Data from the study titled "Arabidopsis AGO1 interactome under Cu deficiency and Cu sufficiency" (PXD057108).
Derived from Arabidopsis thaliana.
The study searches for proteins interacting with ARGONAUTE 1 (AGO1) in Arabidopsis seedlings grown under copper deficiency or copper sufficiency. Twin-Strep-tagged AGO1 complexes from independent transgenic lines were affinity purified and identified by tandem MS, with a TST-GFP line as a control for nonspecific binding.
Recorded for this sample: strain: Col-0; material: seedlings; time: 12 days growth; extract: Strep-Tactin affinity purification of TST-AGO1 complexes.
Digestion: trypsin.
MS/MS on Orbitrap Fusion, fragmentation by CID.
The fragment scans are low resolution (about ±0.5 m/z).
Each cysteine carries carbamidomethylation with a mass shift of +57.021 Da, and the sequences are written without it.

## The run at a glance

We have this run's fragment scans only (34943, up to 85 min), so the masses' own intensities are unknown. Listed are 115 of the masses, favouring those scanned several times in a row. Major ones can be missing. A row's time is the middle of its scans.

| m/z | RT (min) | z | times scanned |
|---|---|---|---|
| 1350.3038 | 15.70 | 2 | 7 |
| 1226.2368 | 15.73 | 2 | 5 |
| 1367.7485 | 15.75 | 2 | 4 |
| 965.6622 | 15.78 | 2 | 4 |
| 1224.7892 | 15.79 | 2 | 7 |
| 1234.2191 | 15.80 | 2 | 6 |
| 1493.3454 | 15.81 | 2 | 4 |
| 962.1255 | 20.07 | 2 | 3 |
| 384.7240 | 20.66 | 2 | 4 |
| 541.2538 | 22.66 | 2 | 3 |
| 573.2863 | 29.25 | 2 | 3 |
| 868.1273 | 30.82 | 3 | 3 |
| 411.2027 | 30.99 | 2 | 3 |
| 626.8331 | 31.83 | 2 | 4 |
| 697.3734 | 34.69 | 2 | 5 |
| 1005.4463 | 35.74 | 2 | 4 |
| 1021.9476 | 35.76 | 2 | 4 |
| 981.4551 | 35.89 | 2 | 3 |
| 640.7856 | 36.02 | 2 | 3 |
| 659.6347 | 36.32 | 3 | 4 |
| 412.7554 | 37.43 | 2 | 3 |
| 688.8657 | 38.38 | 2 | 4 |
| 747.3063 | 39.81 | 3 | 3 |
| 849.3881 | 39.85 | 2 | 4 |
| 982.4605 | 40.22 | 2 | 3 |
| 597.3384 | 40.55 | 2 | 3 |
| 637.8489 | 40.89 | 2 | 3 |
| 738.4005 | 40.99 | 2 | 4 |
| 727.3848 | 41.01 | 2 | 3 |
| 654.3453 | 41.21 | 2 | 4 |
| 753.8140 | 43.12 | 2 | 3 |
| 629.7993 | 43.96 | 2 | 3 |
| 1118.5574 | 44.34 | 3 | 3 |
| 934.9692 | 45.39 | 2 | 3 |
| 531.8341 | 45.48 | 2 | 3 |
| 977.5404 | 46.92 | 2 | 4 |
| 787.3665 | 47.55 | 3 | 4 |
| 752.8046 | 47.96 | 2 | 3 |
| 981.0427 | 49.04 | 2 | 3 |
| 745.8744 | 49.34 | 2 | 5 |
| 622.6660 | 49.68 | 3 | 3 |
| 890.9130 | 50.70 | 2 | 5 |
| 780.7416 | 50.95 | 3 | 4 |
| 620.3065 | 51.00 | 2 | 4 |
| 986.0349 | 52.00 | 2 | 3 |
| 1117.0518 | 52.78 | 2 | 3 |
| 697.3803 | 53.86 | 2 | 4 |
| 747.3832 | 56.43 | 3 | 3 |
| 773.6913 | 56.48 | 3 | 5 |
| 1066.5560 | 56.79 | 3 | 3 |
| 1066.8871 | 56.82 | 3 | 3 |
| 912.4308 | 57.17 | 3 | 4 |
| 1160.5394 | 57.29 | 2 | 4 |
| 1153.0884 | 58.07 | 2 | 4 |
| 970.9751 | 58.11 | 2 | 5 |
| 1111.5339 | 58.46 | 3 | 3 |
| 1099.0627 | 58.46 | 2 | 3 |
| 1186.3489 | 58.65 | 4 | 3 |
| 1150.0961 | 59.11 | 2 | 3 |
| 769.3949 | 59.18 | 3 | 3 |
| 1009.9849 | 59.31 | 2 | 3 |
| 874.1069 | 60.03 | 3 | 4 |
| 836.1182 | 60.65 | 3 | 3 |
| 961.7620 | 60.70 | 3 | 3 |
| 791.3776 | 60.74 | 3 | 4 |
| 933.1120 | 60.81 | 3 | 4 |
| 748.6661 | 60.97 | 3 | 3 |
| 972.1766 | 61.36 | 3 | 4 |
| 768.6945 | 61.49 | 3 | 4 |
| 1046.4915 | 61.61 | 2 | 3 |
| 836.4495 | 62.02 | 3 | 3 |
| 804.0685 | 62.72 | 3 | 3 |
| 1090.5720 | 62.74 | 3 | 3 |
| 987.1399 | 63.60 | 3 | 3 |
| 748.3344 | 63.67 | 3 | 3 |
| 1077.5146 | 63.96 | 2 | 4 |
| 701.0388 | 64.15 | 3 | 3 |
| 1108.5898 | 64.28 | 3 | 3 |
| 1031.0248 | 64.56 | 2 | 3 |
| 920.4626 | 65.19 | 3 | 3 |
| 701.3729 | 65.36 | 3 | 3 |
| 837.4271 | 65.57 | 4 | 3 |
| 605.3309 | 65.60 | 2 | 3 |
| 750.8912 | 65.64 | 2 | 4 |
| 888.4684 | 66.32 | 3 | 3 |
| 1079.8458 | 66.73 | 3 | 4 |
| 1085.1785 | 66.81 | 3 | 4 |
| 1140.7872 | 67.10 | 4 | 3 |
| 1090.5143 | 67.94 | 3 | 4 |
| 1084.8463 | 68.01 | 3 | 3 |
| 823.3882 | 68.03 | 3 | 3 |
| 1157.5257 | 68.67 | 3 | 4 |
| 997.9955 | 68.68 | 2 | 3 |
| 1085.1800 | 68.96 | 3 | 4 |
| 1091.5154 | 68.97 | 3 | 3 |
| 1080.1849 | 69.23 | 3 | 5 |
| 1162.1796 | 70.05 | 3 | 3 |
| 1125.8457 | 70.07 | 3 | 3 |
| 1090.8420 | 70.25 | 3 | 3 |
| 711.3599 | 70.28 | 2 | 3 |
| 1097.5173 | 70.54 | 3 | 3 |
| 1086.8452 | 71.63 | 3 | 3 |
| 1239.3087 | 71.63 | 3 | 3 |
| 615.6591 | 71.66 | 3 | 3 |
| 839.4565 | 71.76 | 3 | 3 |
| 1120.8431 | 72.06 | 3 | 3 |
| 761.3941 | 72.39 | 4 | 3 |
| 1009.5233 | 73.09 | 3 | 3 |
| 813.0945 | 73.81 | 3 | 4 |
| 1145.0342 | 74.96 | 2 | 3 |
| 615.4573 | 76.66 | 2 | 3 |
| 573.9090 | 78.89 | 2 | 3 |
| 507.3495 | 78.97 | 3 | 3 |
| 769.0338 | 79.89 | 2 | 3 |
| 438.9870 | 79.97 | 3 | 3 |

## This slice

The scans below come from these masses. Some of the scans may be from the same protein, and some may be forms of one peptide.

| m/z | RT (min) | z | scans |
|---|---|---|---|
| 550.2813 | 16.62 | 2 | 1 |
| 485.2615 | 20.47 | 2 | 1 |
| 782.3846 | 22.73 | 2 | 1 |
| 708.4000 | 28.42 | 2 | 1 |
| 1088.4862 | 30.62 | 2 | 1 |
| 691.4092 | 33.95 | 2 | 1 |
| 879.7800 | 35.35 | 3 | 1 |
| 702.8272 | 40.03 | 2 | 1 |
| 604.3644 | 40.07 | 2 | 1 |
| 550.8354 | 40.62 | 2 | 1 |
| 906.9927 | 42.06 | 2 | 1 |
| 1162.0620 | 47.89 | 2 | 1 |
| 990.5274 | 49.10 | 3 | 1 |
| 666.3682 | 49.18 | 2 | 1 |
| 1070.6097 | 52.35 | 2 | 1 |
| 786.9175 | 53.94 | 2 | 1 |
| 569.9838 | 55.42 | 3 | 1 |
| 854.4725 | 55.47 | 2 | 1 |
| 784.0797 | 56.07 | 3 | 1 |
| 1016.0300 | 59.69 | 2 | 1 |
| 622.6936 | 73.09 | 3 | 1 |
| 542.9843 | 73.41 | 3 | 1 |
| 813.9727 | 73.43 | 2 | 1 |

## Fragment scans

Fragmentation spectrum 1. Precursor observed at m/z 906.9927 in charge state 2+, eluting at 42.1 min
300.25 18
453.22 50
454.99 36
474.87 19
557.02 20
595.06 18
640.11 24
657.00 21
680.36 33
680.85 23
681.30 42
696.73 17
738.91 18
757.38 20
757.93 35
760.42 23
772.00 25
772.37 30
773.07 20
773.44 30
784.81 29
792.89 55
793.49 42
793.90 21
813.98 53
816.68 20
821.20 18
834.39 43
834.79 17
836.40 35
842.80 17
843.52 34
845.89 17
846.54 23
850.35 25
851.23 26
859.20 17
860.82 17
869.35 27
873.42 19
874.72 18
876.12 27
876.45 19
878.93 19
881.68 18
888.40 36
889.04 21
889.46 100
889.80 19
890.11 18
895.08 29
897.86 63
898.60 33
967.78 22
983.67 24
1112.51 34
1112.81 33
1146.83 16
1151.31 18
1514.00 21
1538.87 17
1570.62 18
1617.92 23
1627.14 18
Suggested sequence: SVISDAKHETLSGVLEK
Conf.: very likely
Alternative assignments: none in contention
Protein: Eukaryotic translation initiation factor 4G (EIF4G, Q76E23)
Ion assignments: 300.25 b3; 557.02 y10++; 757.38 y14++; 813.98 y15++; 846.54 y8; 897.86 parent-H2O++; 1112.51 y10; 1514.00 y14

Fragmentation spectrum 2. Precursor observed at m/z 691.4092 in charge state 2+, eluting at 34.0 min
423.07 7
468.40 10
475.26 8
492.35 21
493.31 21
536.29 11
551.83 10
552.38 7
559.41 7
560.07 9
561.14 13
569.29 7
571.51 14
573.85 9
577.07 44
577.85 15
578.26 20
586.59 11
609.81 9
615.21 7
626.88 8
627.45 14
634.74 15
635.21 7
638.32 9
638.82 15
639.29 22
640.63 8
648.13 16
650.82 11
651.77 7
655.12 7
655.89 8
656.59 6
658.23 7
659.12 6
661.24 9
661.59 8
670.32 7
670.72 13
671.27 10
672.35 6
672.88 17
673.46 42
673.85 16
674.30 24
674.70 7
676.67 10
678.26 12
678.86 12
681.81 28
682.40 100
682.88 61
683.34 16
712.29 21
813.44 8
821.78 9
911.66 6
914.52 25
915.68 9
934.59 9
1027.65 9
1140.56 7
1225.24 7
Suggested sequence: KLLLTHDIATEK
Conf.: near certain
Alternative assignments: none in contention
Protein: Pyruvate dehydrogenase E1 component subunit alpha-2, mitochondrial (IAR4, Q8H1Y0)
Ion assignments: 468.40 b4; 552.38 b5-NH3; 561.14 y5; 569.29 b5; 627.45 y11++; 658.23 y6-H2O; 682.40 parent-H2O++; 813.44 y7; 914.52 y8; 915.68 y8 isotope; 934.59 b8; 1027.65 y9; 1140.56 y10

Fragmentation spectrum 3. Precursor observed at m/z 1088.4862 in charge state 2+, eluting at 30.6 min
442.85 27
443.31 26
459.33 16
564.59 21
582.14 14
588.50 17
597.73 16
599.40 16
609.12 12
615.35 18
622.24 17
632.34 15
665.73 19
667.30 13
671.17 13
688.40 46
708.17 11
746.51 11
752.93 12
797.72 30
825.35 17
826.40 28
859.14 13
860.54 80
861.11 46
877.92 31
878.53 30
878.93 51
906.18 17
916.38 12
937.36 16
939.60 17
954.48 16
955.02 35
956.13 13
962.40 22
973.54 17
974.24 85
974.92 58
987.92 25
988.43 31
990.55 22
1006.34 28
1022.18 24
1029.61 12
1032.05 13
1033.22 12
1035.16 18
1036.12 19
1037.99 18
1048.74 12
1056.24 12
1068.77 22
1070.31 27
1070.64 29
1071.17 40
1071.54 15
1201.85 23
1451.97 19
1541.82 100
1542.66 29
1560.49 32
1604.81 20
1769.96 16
Suggested sequence: NSSTSSAPAATTTTTEMSSESK
Conf.: toss-up
Alternative assignments: none in contention
Protein: Nuclear poly(A) polymerase 1 (PAPS1, Q9LMT2), if the peptide is right
Ion assignments: 459.33 b5-H2O; 564.59 b6; 797.72 y7; 988.43 y20++; 1048.74 a12; 1201.85 y11; 1541.82 y15; 1542.66 y15 isotope; 1769.96 y18-NH3

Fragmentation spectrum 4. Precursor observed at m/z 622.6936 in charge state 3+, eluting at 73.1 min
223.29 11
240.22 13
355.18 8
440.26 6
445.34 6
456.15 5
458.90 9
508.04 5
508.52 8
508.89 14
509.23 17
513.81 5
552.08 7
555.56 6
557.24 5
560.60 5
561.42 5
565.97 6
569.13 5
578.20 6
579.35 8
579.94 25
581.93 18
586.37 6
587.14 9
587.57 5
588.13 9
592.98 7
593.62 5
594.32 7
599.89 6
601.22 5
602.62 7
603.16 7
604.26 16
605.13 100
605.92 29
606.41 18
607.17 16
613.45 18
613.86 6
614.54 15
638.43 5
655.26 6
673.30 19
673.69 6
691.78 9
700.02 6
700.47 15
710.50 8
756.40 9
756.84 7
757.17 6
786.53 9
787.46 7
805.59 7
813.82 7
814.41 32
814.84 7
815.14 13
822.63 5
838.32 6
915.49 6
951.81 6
Suggested sequence: [Gln->pyro-Glu]-QKDLQLLEEIIDKGLK
Conf.: near certain
Alternative assignments: none in contention
Protein: hypothetical protein (AT9943_LOCUS2237, A0A7G2DZJ6)
Ion assignments: 223.29 y4++ or b2-NH3; 240.22 b2; 445.34 y4; 579.35 y10++ or b5-NH3; 673.30 y6; 700.02 y12++; 756.40 y13++; 786.53 y7; 814.41 y14++; 822.63 b7; 915.49 y8

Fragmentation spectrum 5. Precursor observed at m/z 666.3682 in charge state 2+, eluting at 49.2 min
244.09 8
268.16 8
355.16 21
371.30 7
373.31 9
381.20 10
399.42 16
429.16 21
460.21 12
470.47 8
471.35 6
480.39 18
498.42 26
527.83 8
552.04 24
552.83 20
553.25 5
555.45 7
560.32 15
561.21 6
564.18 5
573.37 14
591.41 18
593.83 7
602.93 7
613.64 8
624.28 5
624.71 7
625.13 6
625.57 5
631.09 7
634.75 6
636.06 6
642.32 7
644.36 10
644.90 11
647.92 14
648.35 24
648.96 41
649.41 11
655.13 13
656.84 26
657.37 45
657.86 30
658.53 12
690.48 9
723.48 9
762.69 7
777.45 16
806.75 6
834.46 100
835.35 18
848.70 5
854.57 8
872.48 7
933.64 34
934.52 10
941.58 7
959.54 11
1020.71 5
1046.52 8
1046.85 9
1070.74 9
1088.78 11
Suggested sequence: VSVLVGSVMSEPK
Conf.: near certain
Alternative assignments: none in contention
Protein: Histone deacetylation protein Rxt3 (C24_LOCUS21566, A0A5S9Y2W4)
Ion assignments: 268.16 b3-H2O; 371.30 a4; 373.31 y3; 399.42 b4; 460.21 y4; 470.47 a5; 480.39 b5-H2O; 498.42 b5; 555.45 b6; 573.37 y5-H2O or y11++; 591.41 y5; 657.37 parent-H2O++; 690.48 y6; 723.48 b8-H2O; 777.45 y7; 834.46 y8; 835.35 y8 isotope; 854.57 b9-H2O; 872.48 b9; 933.64 y9; 934.52 y9 isotope; 941.58 b10-H2O; 959.54 b10; 1046.52 y10; 1070.74 b11-H2O; 1088.78 b11

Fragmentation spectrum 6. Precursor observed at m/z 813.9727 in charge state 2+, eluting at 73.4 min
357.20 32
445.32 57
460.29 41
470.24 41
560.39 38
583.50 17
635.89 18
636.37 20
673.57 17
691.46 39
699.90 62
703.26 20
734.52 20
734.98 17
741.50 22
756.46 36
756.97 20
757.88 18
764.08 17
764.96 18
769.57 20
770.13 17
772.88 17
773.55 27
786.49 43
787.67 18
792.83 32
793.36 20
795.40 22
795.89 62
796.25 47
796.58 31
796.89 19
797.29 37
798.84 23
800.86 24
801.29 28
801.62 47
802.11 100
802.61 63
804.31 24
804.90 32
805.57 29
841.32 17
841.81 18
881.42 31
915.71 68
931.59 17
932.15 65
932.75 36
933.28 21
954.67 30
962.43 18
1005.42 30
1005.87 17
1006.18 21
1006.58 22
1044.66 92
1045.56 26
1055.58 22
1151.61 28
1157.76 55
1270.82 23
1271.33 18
Relative to scan 4, the neutral mass is about 239.13 Da lighter. The peaks in common include that scan's y4, y6, y7, y8, y12++ and y13++. Moved by the same mass: that scan's b7 to 583.50 (b5 here).
Suggested sequence: DLQLLEEIIDKGLK
Conf.: near certain
Alternative assignments: none in contention
Protein: hypothetical protein (AT9943_LOCUS2237, A0A7G2DZJ6)
Ion assignments: 357.20 b3; 445.32 y4; 470.24 b4; 560.39 y5; 583.50 b5; 635.89 y11++; 673.57 y6; 699.90 y12++; 756.46 y13++; 769.57 y7-NH3; 786.49 y7; 787.67 y7 isotope; 804.90 parent-H2O++; 915.71 y8; 954.67 b8; 1044.66 y9; 1045.56 y9 isotope; 1157.76 y10; 1270.82 y11

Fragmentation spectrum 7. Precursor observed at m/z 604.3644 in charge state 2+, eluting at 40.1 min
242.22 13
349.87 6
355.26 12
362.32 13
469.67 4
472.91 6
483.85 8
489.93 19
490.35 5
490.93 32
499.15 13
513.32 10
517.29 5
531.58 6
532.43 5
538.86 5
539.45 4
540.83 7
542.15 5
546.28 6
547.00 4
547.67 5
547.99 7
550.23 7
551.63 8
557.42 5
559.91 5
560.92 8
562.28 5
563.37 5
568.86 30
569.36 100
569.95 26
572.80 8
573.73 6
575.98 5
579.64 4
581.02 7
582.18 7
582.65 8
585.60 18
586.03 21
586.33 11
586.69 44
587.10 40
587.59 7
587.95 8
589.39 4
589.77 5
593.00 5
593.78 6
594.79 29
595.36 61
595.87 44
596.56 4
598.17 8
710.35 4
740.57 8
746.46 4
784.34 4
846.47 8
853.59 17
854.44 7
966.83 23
Suggested sequence: LQILQIHTNK
Conf.: near certain
Alternative assignments: none in contention
Protein: Vesicle-fusing ATPase (NSF, Q9M0Y8)
Ion assignments: 242.22 b2; 355.26 b3; 362.32 y3; 499.15 y4; 595.36 parent-H2O++; 740.57 y6; 846.47 b7; 853.59 y7; 854.44 y7 isotope; 966.83 y8

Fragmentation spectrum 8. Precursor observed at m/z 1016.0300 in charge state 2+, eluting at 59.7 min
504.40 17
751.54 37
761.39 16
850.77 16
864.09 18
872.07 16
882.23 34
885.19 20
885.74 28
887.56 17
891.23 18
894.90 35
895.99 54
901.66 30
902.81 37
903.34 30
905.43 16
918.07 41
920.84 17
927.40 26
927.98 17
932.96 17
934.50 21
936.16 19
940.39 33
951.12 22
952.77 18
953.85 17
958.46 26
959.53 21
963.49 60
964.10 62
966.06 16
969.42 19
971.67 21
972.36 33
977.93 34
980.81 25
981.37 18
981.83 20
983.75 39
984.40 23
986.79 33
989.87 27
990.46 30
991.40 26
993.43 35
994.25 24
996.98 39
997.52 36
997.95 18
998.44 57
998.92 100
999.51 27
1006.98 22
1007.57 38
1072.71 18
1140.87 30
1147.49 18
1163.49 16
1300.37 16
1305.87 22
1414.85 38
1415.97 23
Suggested sequence: EIFNISGEKYVTFDGLAK
Conf.: very likely
Alternative assignments: none in contention
Protein: Chloroplast stem-loop binding protein of 41 kDa b, chloroplastic (CSP41B, Q9SA52)
Ion assignments: 504.40 b4; 751.54 y7; 761.39 b7; 894.90 y16++; 1006.98 parent-H2O++; 1163.49 b10-H2O; 1414.85 y13; 1415.97 y13 isotope

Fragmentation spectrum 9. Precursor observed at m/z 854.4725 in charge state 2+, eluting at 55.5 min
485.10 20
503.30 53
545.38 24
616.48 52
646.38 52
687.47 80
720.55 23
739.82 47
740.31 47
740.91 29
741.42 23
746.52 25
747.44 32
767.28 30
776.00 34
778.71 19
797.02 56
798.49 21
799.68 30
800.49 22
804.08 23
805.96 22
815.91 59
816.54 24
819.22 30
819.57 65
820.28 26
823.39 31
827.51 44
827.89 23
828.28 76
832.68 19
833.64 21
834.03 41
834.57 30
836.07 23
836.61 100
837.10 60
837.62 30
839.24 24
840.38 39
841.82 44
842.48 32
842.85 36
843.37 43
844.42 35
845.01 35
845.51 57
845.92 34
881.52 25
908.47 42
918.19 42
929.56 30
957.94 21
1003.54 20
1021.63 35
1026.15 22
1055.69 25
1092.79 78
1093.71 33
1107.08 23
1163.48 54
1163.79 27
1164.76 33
Suggested sequence: TLSDKAYEIALSQIR
Conf.: near certain
Alternative assignments: none in contention
Protein: ATP-dependent zinc metalloprotease FTSH 8, chloroplastic (FTSH8, Q8W585)
Ion assignments: 503.30 y4; 545.38 b5; 616.48 y5 or b6; 687.47 y6; 804.08 y14++; 845.51 parent-H2O++; 908.47 b8; 929.56 y8; 1003.54 b9-H2O; 1021.63 b9; 1092.79 y9; 1093.71 y9 isotope; 1163.79 y10

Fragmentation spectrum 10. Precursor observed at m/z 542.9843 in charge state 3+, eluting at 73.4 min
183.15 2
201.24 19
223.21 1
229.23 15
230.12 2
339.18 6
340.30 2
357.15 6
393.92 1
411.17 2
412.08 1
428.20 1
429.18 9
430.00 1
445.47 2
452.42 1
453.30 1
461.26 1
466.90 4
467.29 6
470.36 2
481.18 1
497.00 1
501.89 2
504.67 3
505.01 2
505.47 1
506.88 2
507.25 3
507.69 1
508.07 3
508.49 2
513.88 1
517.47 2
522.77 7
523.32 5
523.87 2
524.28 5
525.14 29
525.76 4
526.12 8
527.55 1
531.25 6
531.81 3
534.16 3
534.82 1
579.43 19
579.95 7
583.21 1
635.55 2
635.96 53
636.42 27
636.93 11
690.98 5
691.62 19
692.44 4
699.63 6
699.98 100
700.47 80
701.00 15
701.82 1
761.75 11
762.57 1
The same neutral mass as scan 6, at another charge and at about the same time. The peaks in common include that scan's b3, b4, y11++ and y12++.
Suggested sequence: DLQLLEEIIDKGLK
Conf.: very likely
Alternative assignments: none in contention
Protein: hypothetical protein (AT9943_LOCUS2237, A0A7G2DZJ6)
Ion assignments: 201.24 a2; 229.23 b2; 339.18 b3-H2O; 357.15 b3; 470.36 b4; 522.77 y9++; 579.43 y10++; 635.96 y11++; 699.98 y12++

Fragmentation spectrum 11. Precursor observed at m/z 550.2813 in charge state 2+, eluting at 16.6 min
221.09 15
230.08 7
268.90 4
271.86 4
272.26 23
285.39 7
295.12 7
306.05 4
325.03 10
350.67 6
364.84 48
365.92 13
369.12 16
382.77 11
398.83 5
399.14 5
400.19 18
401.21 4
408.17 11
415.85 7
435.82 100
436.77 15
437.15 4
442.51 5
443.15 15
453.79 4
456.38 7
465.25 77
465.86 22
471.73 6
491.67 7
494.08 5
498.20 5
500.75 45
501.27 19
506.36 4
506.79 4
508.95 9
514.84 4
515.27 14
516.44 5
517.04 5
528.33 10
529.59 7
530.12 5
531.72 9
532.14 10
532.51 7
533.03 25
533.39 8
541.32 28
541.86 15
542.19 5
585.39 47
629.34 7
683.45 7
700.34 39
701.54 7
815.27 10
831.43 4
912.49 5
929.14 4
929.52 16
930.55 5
Suggested sequence: VANDDGGAKPR
Conf.: near certain
Alternative assignments: none in contention
Protein: Ribulose bisphosphate carboxylase/oxygenase activase, chloroplastic (At1g73110, A0A5S9WTY3)
Ion assignments: 272.26 y2; 400.19 b4; 401.21 b4 isotope; 408.17 y8++; 465.25 y9++; 498.20 b5-NH3; 500.75 y10++; 515.27 b5; 516.44 b5 isotope; 528.33 y5; 541.32 parent-H2O++; 585.39 y6; 629.34 b7; 700.34 y7 or b8; 912.49 y9-NH3; 929.52 y9; 930.55 y9 isotope

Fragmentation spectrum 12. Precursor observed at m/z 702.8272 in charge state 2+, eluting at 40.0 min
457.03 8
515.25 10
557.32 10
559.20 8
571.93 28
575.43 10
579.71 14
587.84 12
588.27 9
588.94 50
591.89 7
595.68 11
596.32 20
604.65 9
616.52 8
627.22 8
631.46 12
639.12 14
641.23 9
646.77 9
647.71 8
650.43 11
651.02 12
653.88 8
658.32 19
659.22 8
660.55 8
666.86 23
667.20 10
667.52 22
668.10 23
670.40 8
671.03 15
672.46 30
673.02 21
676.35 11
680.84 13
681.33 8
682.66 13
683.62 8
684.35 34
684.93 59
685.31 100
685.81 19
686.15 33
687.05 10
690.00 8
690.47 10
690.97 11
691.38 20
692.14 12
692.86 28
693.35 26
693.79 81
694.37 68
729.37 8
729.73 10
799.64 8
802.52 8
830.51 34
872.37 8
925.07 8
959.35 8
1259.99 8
Suggested sequence: WGDSETLTDQPR
Conf.: very likely
Alternative assignments: none in contention
Protein: Nuclear poly(A) polymerase 1 (PAPS1, Q9LMT2)
Ion assignments: 515.25 y4; 557.32 b5-H2O; 575.43 b5; 616.52 y5; 658.32 b6-H2O; 659.22 b6-H2O isotope; 676.35 b6; 693.79 parent-H2O++; 729.37 y6; 830.51 y7; 872.37 b8-H2O; 959.35 y8

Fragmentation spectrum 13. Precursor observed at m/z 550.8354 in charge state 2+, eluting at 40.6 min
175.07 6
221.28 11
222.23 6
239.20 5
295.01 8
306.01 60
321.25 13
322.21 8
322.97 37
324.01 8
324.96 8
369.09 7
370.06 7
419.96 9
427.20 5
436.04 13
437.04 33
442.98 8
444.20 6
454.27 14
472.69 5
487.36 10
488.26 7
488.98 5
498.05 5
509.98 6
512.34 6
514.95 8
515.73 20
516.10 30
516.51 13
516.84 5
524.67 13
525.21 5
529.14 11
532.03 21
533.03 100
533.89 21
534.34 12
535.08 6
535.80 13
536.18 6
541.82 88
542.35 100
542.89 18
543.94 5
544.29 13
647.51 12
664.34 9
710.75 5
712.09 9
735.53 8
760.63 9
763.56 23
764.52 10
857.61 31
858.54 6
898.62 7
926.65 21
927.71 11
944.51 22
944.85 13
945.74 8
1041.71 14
Suggested sequence: RSPLPLVYR
Conf.: near certain
Alternative assignments: none in contention
Protein: Histone deacetylation protein Rxt3 (C24_LOCUS21566, A0A5S9Y2W4)
Ion assignments: 175.07 y1; 321.25 y2-NH3; 437.04 y3; 454.27 b4; 534.34 b5-NH3; 541.82 parent-H2O++; 647.51 y5; 664.34 b6; 735.53 a7; 760.63 y6; 763.56 b7; 764.52 b7 isotope; 857.61 y7; 858.54 y7 isotope; 898.62 a8; 926.65 b8; 927.71 b8 isotope; 944.51 y8

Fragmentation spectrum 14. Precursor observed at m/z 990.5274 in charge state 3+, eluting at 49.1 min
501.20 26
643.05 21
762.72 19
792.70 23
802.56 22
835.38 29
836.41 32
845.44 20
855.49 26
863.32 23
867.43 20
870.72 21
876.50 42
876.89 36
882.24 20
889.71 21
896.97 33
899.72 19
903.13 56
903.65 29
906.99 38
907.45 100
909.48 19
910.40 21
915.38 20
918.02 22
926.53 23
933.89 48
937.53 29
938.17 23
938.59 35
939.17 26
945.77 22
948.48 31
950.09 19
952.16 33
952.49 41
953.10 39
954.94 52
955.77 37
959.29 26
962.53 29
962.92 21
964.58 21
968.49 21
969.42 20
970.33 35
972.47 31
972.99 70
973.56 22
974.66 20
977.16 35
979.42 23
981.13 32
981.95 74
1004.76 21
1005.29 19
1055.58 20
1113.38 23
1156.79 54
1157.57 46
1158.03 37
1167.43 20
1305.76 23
Suggested sequence: IMLEEETDPLKKADAKPSLAEEAVAAAK isolated at M+1
Conf.: likely
Alternative assignments: none in contention
Protein: Peroxisomal membrane protein PEX14 (PEX14, Q9FXT6), if the peptide is right
Ion assignments: 643.05 y13++; 899.72 y18++; 907.45 b16++; 972.47 y10; 1004.76 y20++; 1055.58 b19++; 1156.79 y12

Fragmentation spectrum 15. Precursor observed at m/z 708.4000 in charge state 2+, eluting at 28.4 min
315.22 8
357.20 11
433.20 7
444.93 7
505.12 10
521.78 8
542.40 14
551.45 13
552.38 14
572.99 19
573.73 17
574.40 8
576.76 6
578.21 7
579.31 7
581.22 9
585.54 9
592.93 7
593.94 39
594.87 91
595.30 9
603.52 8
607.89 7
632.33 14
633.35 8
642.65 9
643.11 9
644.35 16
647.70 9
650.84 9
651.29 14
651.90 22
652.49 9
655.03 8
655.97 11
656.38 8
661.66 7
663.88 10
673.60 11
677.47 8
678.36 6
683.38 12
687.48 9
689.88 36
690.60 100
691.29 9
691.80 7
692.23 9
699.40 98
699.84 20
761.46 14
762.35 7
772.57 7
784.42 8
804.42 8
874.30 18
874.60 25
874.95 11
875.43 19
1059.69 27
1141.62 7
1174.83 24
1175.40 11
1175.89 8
Suggested sequence: IKDGKLELEQSR
Conf.: near certain
Alternative assignments: none in contention
Protein: Aminopeptidase M1 (APM1, Q8VZH2)
Ion assignments: 357.20 b3; 542.40 b5; 632.33 y5; 633.35 y5 isotope; 651.90 y11++; 699.40 parent-H2O++; 761.46 y6; 762.35 y6 isotope; 784.42 b7; 874.60 y7; 1059.69 y9; 1174.83 y10

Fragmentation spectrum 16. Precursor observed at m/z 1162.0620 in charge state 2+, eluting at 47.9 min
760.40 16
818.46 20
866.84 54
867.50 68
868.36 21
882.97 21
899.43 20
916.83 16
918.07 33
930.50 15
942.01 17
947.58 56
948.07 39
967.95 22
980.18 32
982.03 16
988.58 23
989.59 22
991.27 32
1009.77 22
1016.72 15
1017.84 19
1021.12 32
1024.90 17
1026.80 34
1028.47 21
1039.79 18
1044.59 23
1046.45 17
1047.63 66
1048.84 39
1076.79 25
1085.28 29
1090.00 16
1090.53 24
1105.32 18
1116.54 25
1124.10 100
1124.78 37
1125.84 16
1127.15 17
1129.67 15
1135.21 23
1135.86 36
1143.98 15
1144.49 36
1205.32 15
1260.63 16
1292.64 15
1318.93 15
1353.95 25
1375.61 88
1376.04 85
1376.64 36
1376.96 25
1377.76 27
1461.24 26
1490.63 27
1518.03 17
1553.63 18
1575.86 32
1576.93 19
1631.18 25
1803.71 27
Suggested sequence: no confident match

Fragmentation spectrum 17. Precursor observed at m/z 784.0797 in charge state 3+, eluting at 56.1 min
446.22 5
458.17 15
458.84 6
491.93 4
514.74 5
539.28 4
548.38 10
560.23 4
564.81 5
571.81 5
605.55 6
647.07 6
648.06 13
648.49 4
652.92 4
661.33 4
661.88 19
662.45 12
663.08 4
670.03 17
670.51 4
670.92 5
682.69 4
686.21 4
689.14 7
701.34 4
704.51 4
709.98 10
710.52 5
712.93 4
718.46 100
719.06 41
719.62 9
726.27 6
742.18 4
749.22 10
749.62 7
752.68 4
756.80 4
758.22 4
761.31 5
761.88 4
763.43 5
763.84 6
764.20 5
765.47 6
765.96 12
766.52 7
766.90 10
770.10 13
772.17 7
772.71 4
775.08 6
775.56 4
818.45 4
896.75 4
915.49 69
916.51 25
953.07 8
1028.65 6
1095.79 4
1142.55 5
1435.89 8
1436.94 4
Suggested sequence: LAHYQIQQILNLPEENPSSR
Conf.: near certain
Alternative assignments: none in contention
Protein: hypothetical protein (AT9943_LOCUS2237, A0A7G2DZJ6)
Ion assignments: 446.22 y4; 458.17 y8++; 548.38 b9++; 560.23 y5; 571.81 y10++; 661.88 b11++; 718.46 b12++; 749.22 y13++; 818.45 y7; 915.49 y8; 916.51 y8 isotope; 953.07 b16++; 1028.65 y9; 1095.79 b9; 1142.55 y10; 1435.89 b12; 1436.94 b12 isotope

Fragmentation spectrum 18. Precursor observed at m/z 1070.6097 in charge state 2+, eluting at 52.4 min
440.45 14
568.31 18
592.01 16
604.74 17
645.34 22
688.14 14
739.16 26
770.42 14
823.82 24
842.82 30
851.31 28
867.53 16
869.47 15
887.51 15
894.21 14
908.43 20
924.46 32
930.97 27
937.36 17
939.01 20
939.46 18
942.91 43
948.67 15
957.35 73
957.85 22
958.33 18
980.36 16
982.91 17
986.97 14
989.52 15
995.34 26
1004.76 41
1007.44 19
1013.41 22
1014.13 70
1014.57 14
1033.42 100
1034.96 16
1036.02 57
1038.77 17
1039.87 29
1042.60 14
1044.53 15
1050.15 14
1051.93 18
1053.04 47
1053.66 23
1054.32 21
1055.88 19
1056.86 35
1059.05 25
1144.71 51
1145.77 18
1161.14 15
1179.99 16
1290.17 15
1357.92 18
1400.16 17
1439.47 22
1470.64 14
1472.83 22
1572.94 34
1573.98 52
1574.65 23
Suggested sequence: IIVNKTDLVGEAELGSVVQR
Conf.: near certain
Alternative assignments: none in contention
Protein: CobW C-terminal domain-containing protein (At1g80480, A0A654ESB2)
Ion assignments: 440.45 b4; 568.31 b5; 645.34 y6; 851.31 y16++; 869.47 y8-H2O or a8; 887.51 y8; 957.35 y18++; 1014.13 y19++; 1053.66 b10; 1144.71 y11; 1145.77 y11 isotope; 1572.94 y15

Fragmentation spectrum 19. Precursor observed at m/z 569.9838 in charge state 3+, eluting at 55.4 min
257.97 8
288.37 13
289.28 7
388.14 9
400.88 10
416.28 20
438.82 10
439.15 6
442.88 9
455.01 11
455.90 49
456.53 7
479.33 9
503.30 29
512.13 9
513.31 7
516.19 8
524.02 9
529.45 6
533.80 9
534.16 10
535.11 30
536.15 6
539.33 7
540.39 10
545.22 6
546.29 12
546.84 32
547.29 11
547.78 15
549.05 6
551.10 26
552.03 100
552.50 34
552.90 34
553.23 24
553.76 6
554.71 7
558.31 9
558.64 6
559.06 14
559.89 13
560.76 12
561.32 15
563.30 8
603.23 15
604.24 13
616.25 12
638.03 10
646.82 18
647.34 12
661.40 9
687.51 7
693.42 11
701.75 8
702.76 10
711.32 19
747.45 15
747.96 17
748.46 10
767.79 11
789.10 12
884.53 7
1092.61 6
Same neutral mass as scan 9, in a different charge state and at about the same time. Recurring here: that scan's b5, y4 and y6.
Suggested sequence: TLSDKAYEIALSQIR
Conf.: near certain
Alternative assignments: none in contention
Protein: ATP-dependent zinc metalloprotease FTSH 8, chloroplastic (FTSH8, Q8W585)
Ion assignments: 288.37 y2; 400.88 y7++; 416.28 y3; 455.01 b8++; 503.30 y4; 545.22 b5; 546.84 y9++ or b10++; 603.23 b11++; 616.25 b6 or y5; 647.34 b12++; 687.51 y6; 711.32 b13++; 747.45 y13++; 767.79 b14++

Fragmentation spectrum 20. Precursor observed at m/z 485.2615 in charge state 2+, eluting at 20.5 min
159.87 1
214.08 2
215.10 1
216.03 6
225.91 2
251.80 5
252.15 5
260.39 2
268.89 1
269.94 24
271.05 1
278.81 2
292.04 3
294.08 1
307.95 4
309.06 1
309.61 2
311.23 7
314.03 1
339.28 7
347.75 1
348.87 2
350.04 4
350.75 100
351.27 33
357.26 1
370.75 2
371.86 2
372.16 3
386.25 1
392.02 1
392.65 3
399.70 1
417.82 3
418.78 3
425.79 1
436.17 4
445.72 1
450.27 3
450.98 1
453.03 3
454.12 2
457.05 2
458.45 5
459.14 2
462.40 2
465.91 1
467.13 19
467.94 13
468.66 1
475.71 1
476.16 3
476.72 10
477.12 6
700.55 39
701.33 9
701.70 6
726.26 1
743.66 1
Suggested sequence: unknown

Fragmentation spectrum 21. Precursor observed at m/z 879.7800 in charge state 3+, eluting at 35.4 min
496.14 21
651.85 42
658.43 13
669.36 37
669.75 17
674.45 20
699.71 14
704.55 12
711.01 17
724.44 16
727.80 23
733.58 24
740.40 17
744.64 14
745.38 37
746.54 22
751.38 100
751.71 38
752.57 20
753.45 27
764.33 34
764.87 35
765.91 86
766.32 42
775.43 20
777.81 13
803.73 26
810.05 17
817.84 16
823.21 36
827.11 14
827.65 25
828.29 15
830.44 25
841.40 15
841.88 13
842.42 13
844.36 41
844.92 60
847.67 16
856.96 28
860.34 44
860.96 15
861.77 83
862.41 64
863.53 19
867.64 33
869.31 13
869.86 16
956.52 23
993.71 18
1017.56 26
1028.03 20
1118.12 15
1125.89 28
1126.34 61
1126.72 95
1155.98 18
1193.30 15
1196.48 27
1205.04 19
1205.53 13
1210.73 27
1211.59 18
Suggested sequence: DLSAPVEGSHLEGRETVGENKVDAK
Conf.: very likely
Alternative assignments: none in contention
Protein: Histone deacetylation protein Rxt3 (C24_LOCUS21566, A0A5S9Y2W4)
Ion assignments: 674.45 y6; 751.38 y21+++ or b8-H2O; 766.32 y14++; 823.21 y15++; 860.34 y8; 1028.03 y19++; 1126.34 y21++; 1205.04 y23++; 1210.73 b23++

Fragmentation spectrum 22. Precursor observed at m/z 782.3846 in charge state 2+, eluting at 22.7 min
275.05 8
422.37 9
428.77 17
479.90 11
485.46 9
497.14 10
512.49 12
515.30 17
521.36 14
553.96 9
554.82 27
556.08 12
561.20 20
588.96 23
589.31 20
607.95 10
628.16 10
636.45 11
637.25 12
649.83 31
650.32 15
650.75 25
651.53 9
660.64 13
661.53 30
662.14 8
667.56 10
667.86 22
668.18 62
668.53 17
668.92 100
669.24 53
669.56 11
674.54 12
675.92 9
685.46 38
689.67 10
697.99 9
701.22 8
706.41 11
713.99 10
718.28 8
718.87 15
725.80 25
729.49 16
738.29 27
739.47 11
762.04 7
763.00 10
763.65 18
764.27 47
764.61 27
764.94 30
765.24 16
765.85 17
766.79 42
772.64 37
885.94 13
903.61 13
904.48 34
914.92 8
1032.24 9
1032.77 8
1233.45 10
Suggested sequence: KDSSNKGADNQLMR
Conf.: very likely
Alternative assignments: none in contention
Protein: Eukaryotic translation initiation factor 4G (EIF4G, Q76E23)
Ion assignments: 515.30 b5-NH3; 661.53 y5; 718.28 y13++; 903.61 b9; 904.48 y8; 1032.77 y9; 1233.45 y11

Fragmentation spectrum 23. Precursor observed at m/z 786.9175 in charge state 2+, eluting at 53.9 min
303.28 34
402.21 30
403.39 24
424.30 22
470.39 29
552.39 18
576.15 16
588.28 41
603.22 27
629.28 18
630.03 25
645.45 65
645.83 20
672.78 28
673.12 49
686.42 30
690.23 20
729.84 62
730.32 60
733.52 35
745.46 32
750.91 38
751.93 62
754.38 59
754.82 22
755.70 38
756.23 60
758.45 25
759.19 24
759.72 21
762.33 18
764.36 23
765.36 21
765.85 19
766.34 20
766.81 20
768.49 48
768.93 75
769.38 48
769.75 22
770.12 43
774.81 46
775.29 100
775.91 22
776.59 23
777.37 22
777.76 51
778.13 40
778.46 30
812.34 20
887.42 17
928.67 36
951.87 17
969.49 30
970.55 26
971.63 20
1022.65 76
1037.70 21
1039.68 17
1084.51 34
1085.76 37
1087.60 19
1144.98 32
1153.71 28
Suggested sequence: TDLVGEAELGSVVQR
Conf.: near certain
Alternative assignments: none in contention
Protein: CobW C-terminal domain-containing protein (At1g80480, A0A654ESB2)
Ion assignments: 303.28 y2; 402.21 y3; 588.28 y5; 645.45 y6; 686.42 b7; 758.45 y7; 777.76 parent-H2O++; 887.42 y8; 928.67 b9; 1087.60 y10; 1153.71 b12-H2O

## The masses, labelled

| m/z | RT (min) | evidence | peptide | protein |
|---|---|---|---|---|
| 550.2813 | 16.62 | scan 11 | VANDDGGAKPR | Ribulose bisphosphate carboxylase/oxygenase activase, chloroplastic (A0A5S9WTY3) |
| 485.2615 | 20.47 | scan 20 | unlabelled | - |
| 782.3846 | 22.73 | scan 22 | KDSSNKGADNQLMR | EIF4G |
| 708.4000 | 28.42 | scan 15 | IKDGKLELEQSR | APM1 |
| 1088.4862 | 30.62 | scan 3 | NSSTSSAPAATTTTTEMSSESK (uncertain) | PAPS1, if the peptide is right |
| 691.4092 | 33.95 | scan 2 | KLLLTHDIATEK | IAR4 |
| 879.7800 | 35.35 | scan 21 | DLSAPVEGSHLEGRETVGENKVDAK | Histone deacetylation protein Rxt3 (A0A5S9Y2W4) |
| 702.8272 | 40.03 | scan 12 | WGDSETLTDQPR | PAPS1 |
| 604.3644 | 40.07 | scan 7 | LQILQIHTNK | NSF |
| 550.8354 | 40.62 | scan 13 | RSPLPLVYR | Histone deacetylation protein Rxt3 (A0A5S9Y2W4) |
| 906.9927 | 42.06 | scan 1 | SVISDAKHETLSGVLEK | EIF4G |
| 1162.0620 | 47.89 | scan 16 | unlabelled | - |
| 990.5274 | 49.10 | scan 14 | IMLEEETDPLKKADAKPSLAEEAVAAAK isolated at M+1 (uncertain) | PEX14, if the peptide is right |
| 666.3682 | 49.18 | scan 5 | VSVLVGSVMSEPK | Histone deacetylation protein Rxt3 (A0A5S9Y2W4) |
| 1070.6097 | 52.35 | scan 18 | IIVNKTDLVGEAELGSVVQR | CobW C-terminal domain-containing protein (A0A654ESB2) |
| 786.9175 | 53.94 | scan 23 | TDLVGEAELGSVVQR | CobW C-terminal domain-containing protein (A0A654ESB2) |
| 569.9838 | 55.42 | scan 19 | TLSDKAYEIALSQIR | FTSH8 |
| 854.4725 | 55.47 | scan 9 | TLSDKAYEIALSQIR | FTSH8 |
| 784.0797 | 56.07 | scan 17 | LAHYQIQQILNLPEENPSSR | hypothetical protein (A0A7G2DZJ6) |
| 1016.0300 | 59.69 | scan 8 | EIFNISGEKYVTFDGLAK | CSP41B |
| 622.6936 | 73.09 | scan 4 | [Gln->pyro-Glu]-QKDLQLLEEIIDKGLK | hypothetical protein (A0A7G2DZJ6) |
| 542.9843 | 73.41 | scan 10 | DLQLLEEIIDKGLK | hypothetical protein (A0A7G2DZJ6) |
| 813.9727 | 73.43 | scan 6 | DLQLLEEIIDKGLK | hypothetical protein (A0A7G2DZJ6) |

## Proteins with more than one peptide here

- Scans 1 and 22: 2 peptides of Eukaryotic translation initiation factor 4G (EIF4G, Q76E23). These scans cover residues 211-224 and 733-749 of its 1727 residues.
- Scans 4, 6, 10 and 17: 3 peptides of hypothetical protein (AT9943_LOCUS2237, A0A7G2DZJ6). These scans cover residues 355-370 and 478-497 of its 501 residues.
- Scans 5, 13 and 21: 3 peptides of Histone deacetylation protein Rxt3 (C24_LOCUS21566, A0A5S9Y2W4). These scans cover residues 118-126, 324-348 and 380-392 of its 918 residues.
- Scans 18 and 23: 2 peptides of CobW C-terminal domain-containing protein (At1g80480, A0A654ESB2). These scans cover residues 246-265 of its 444 residues.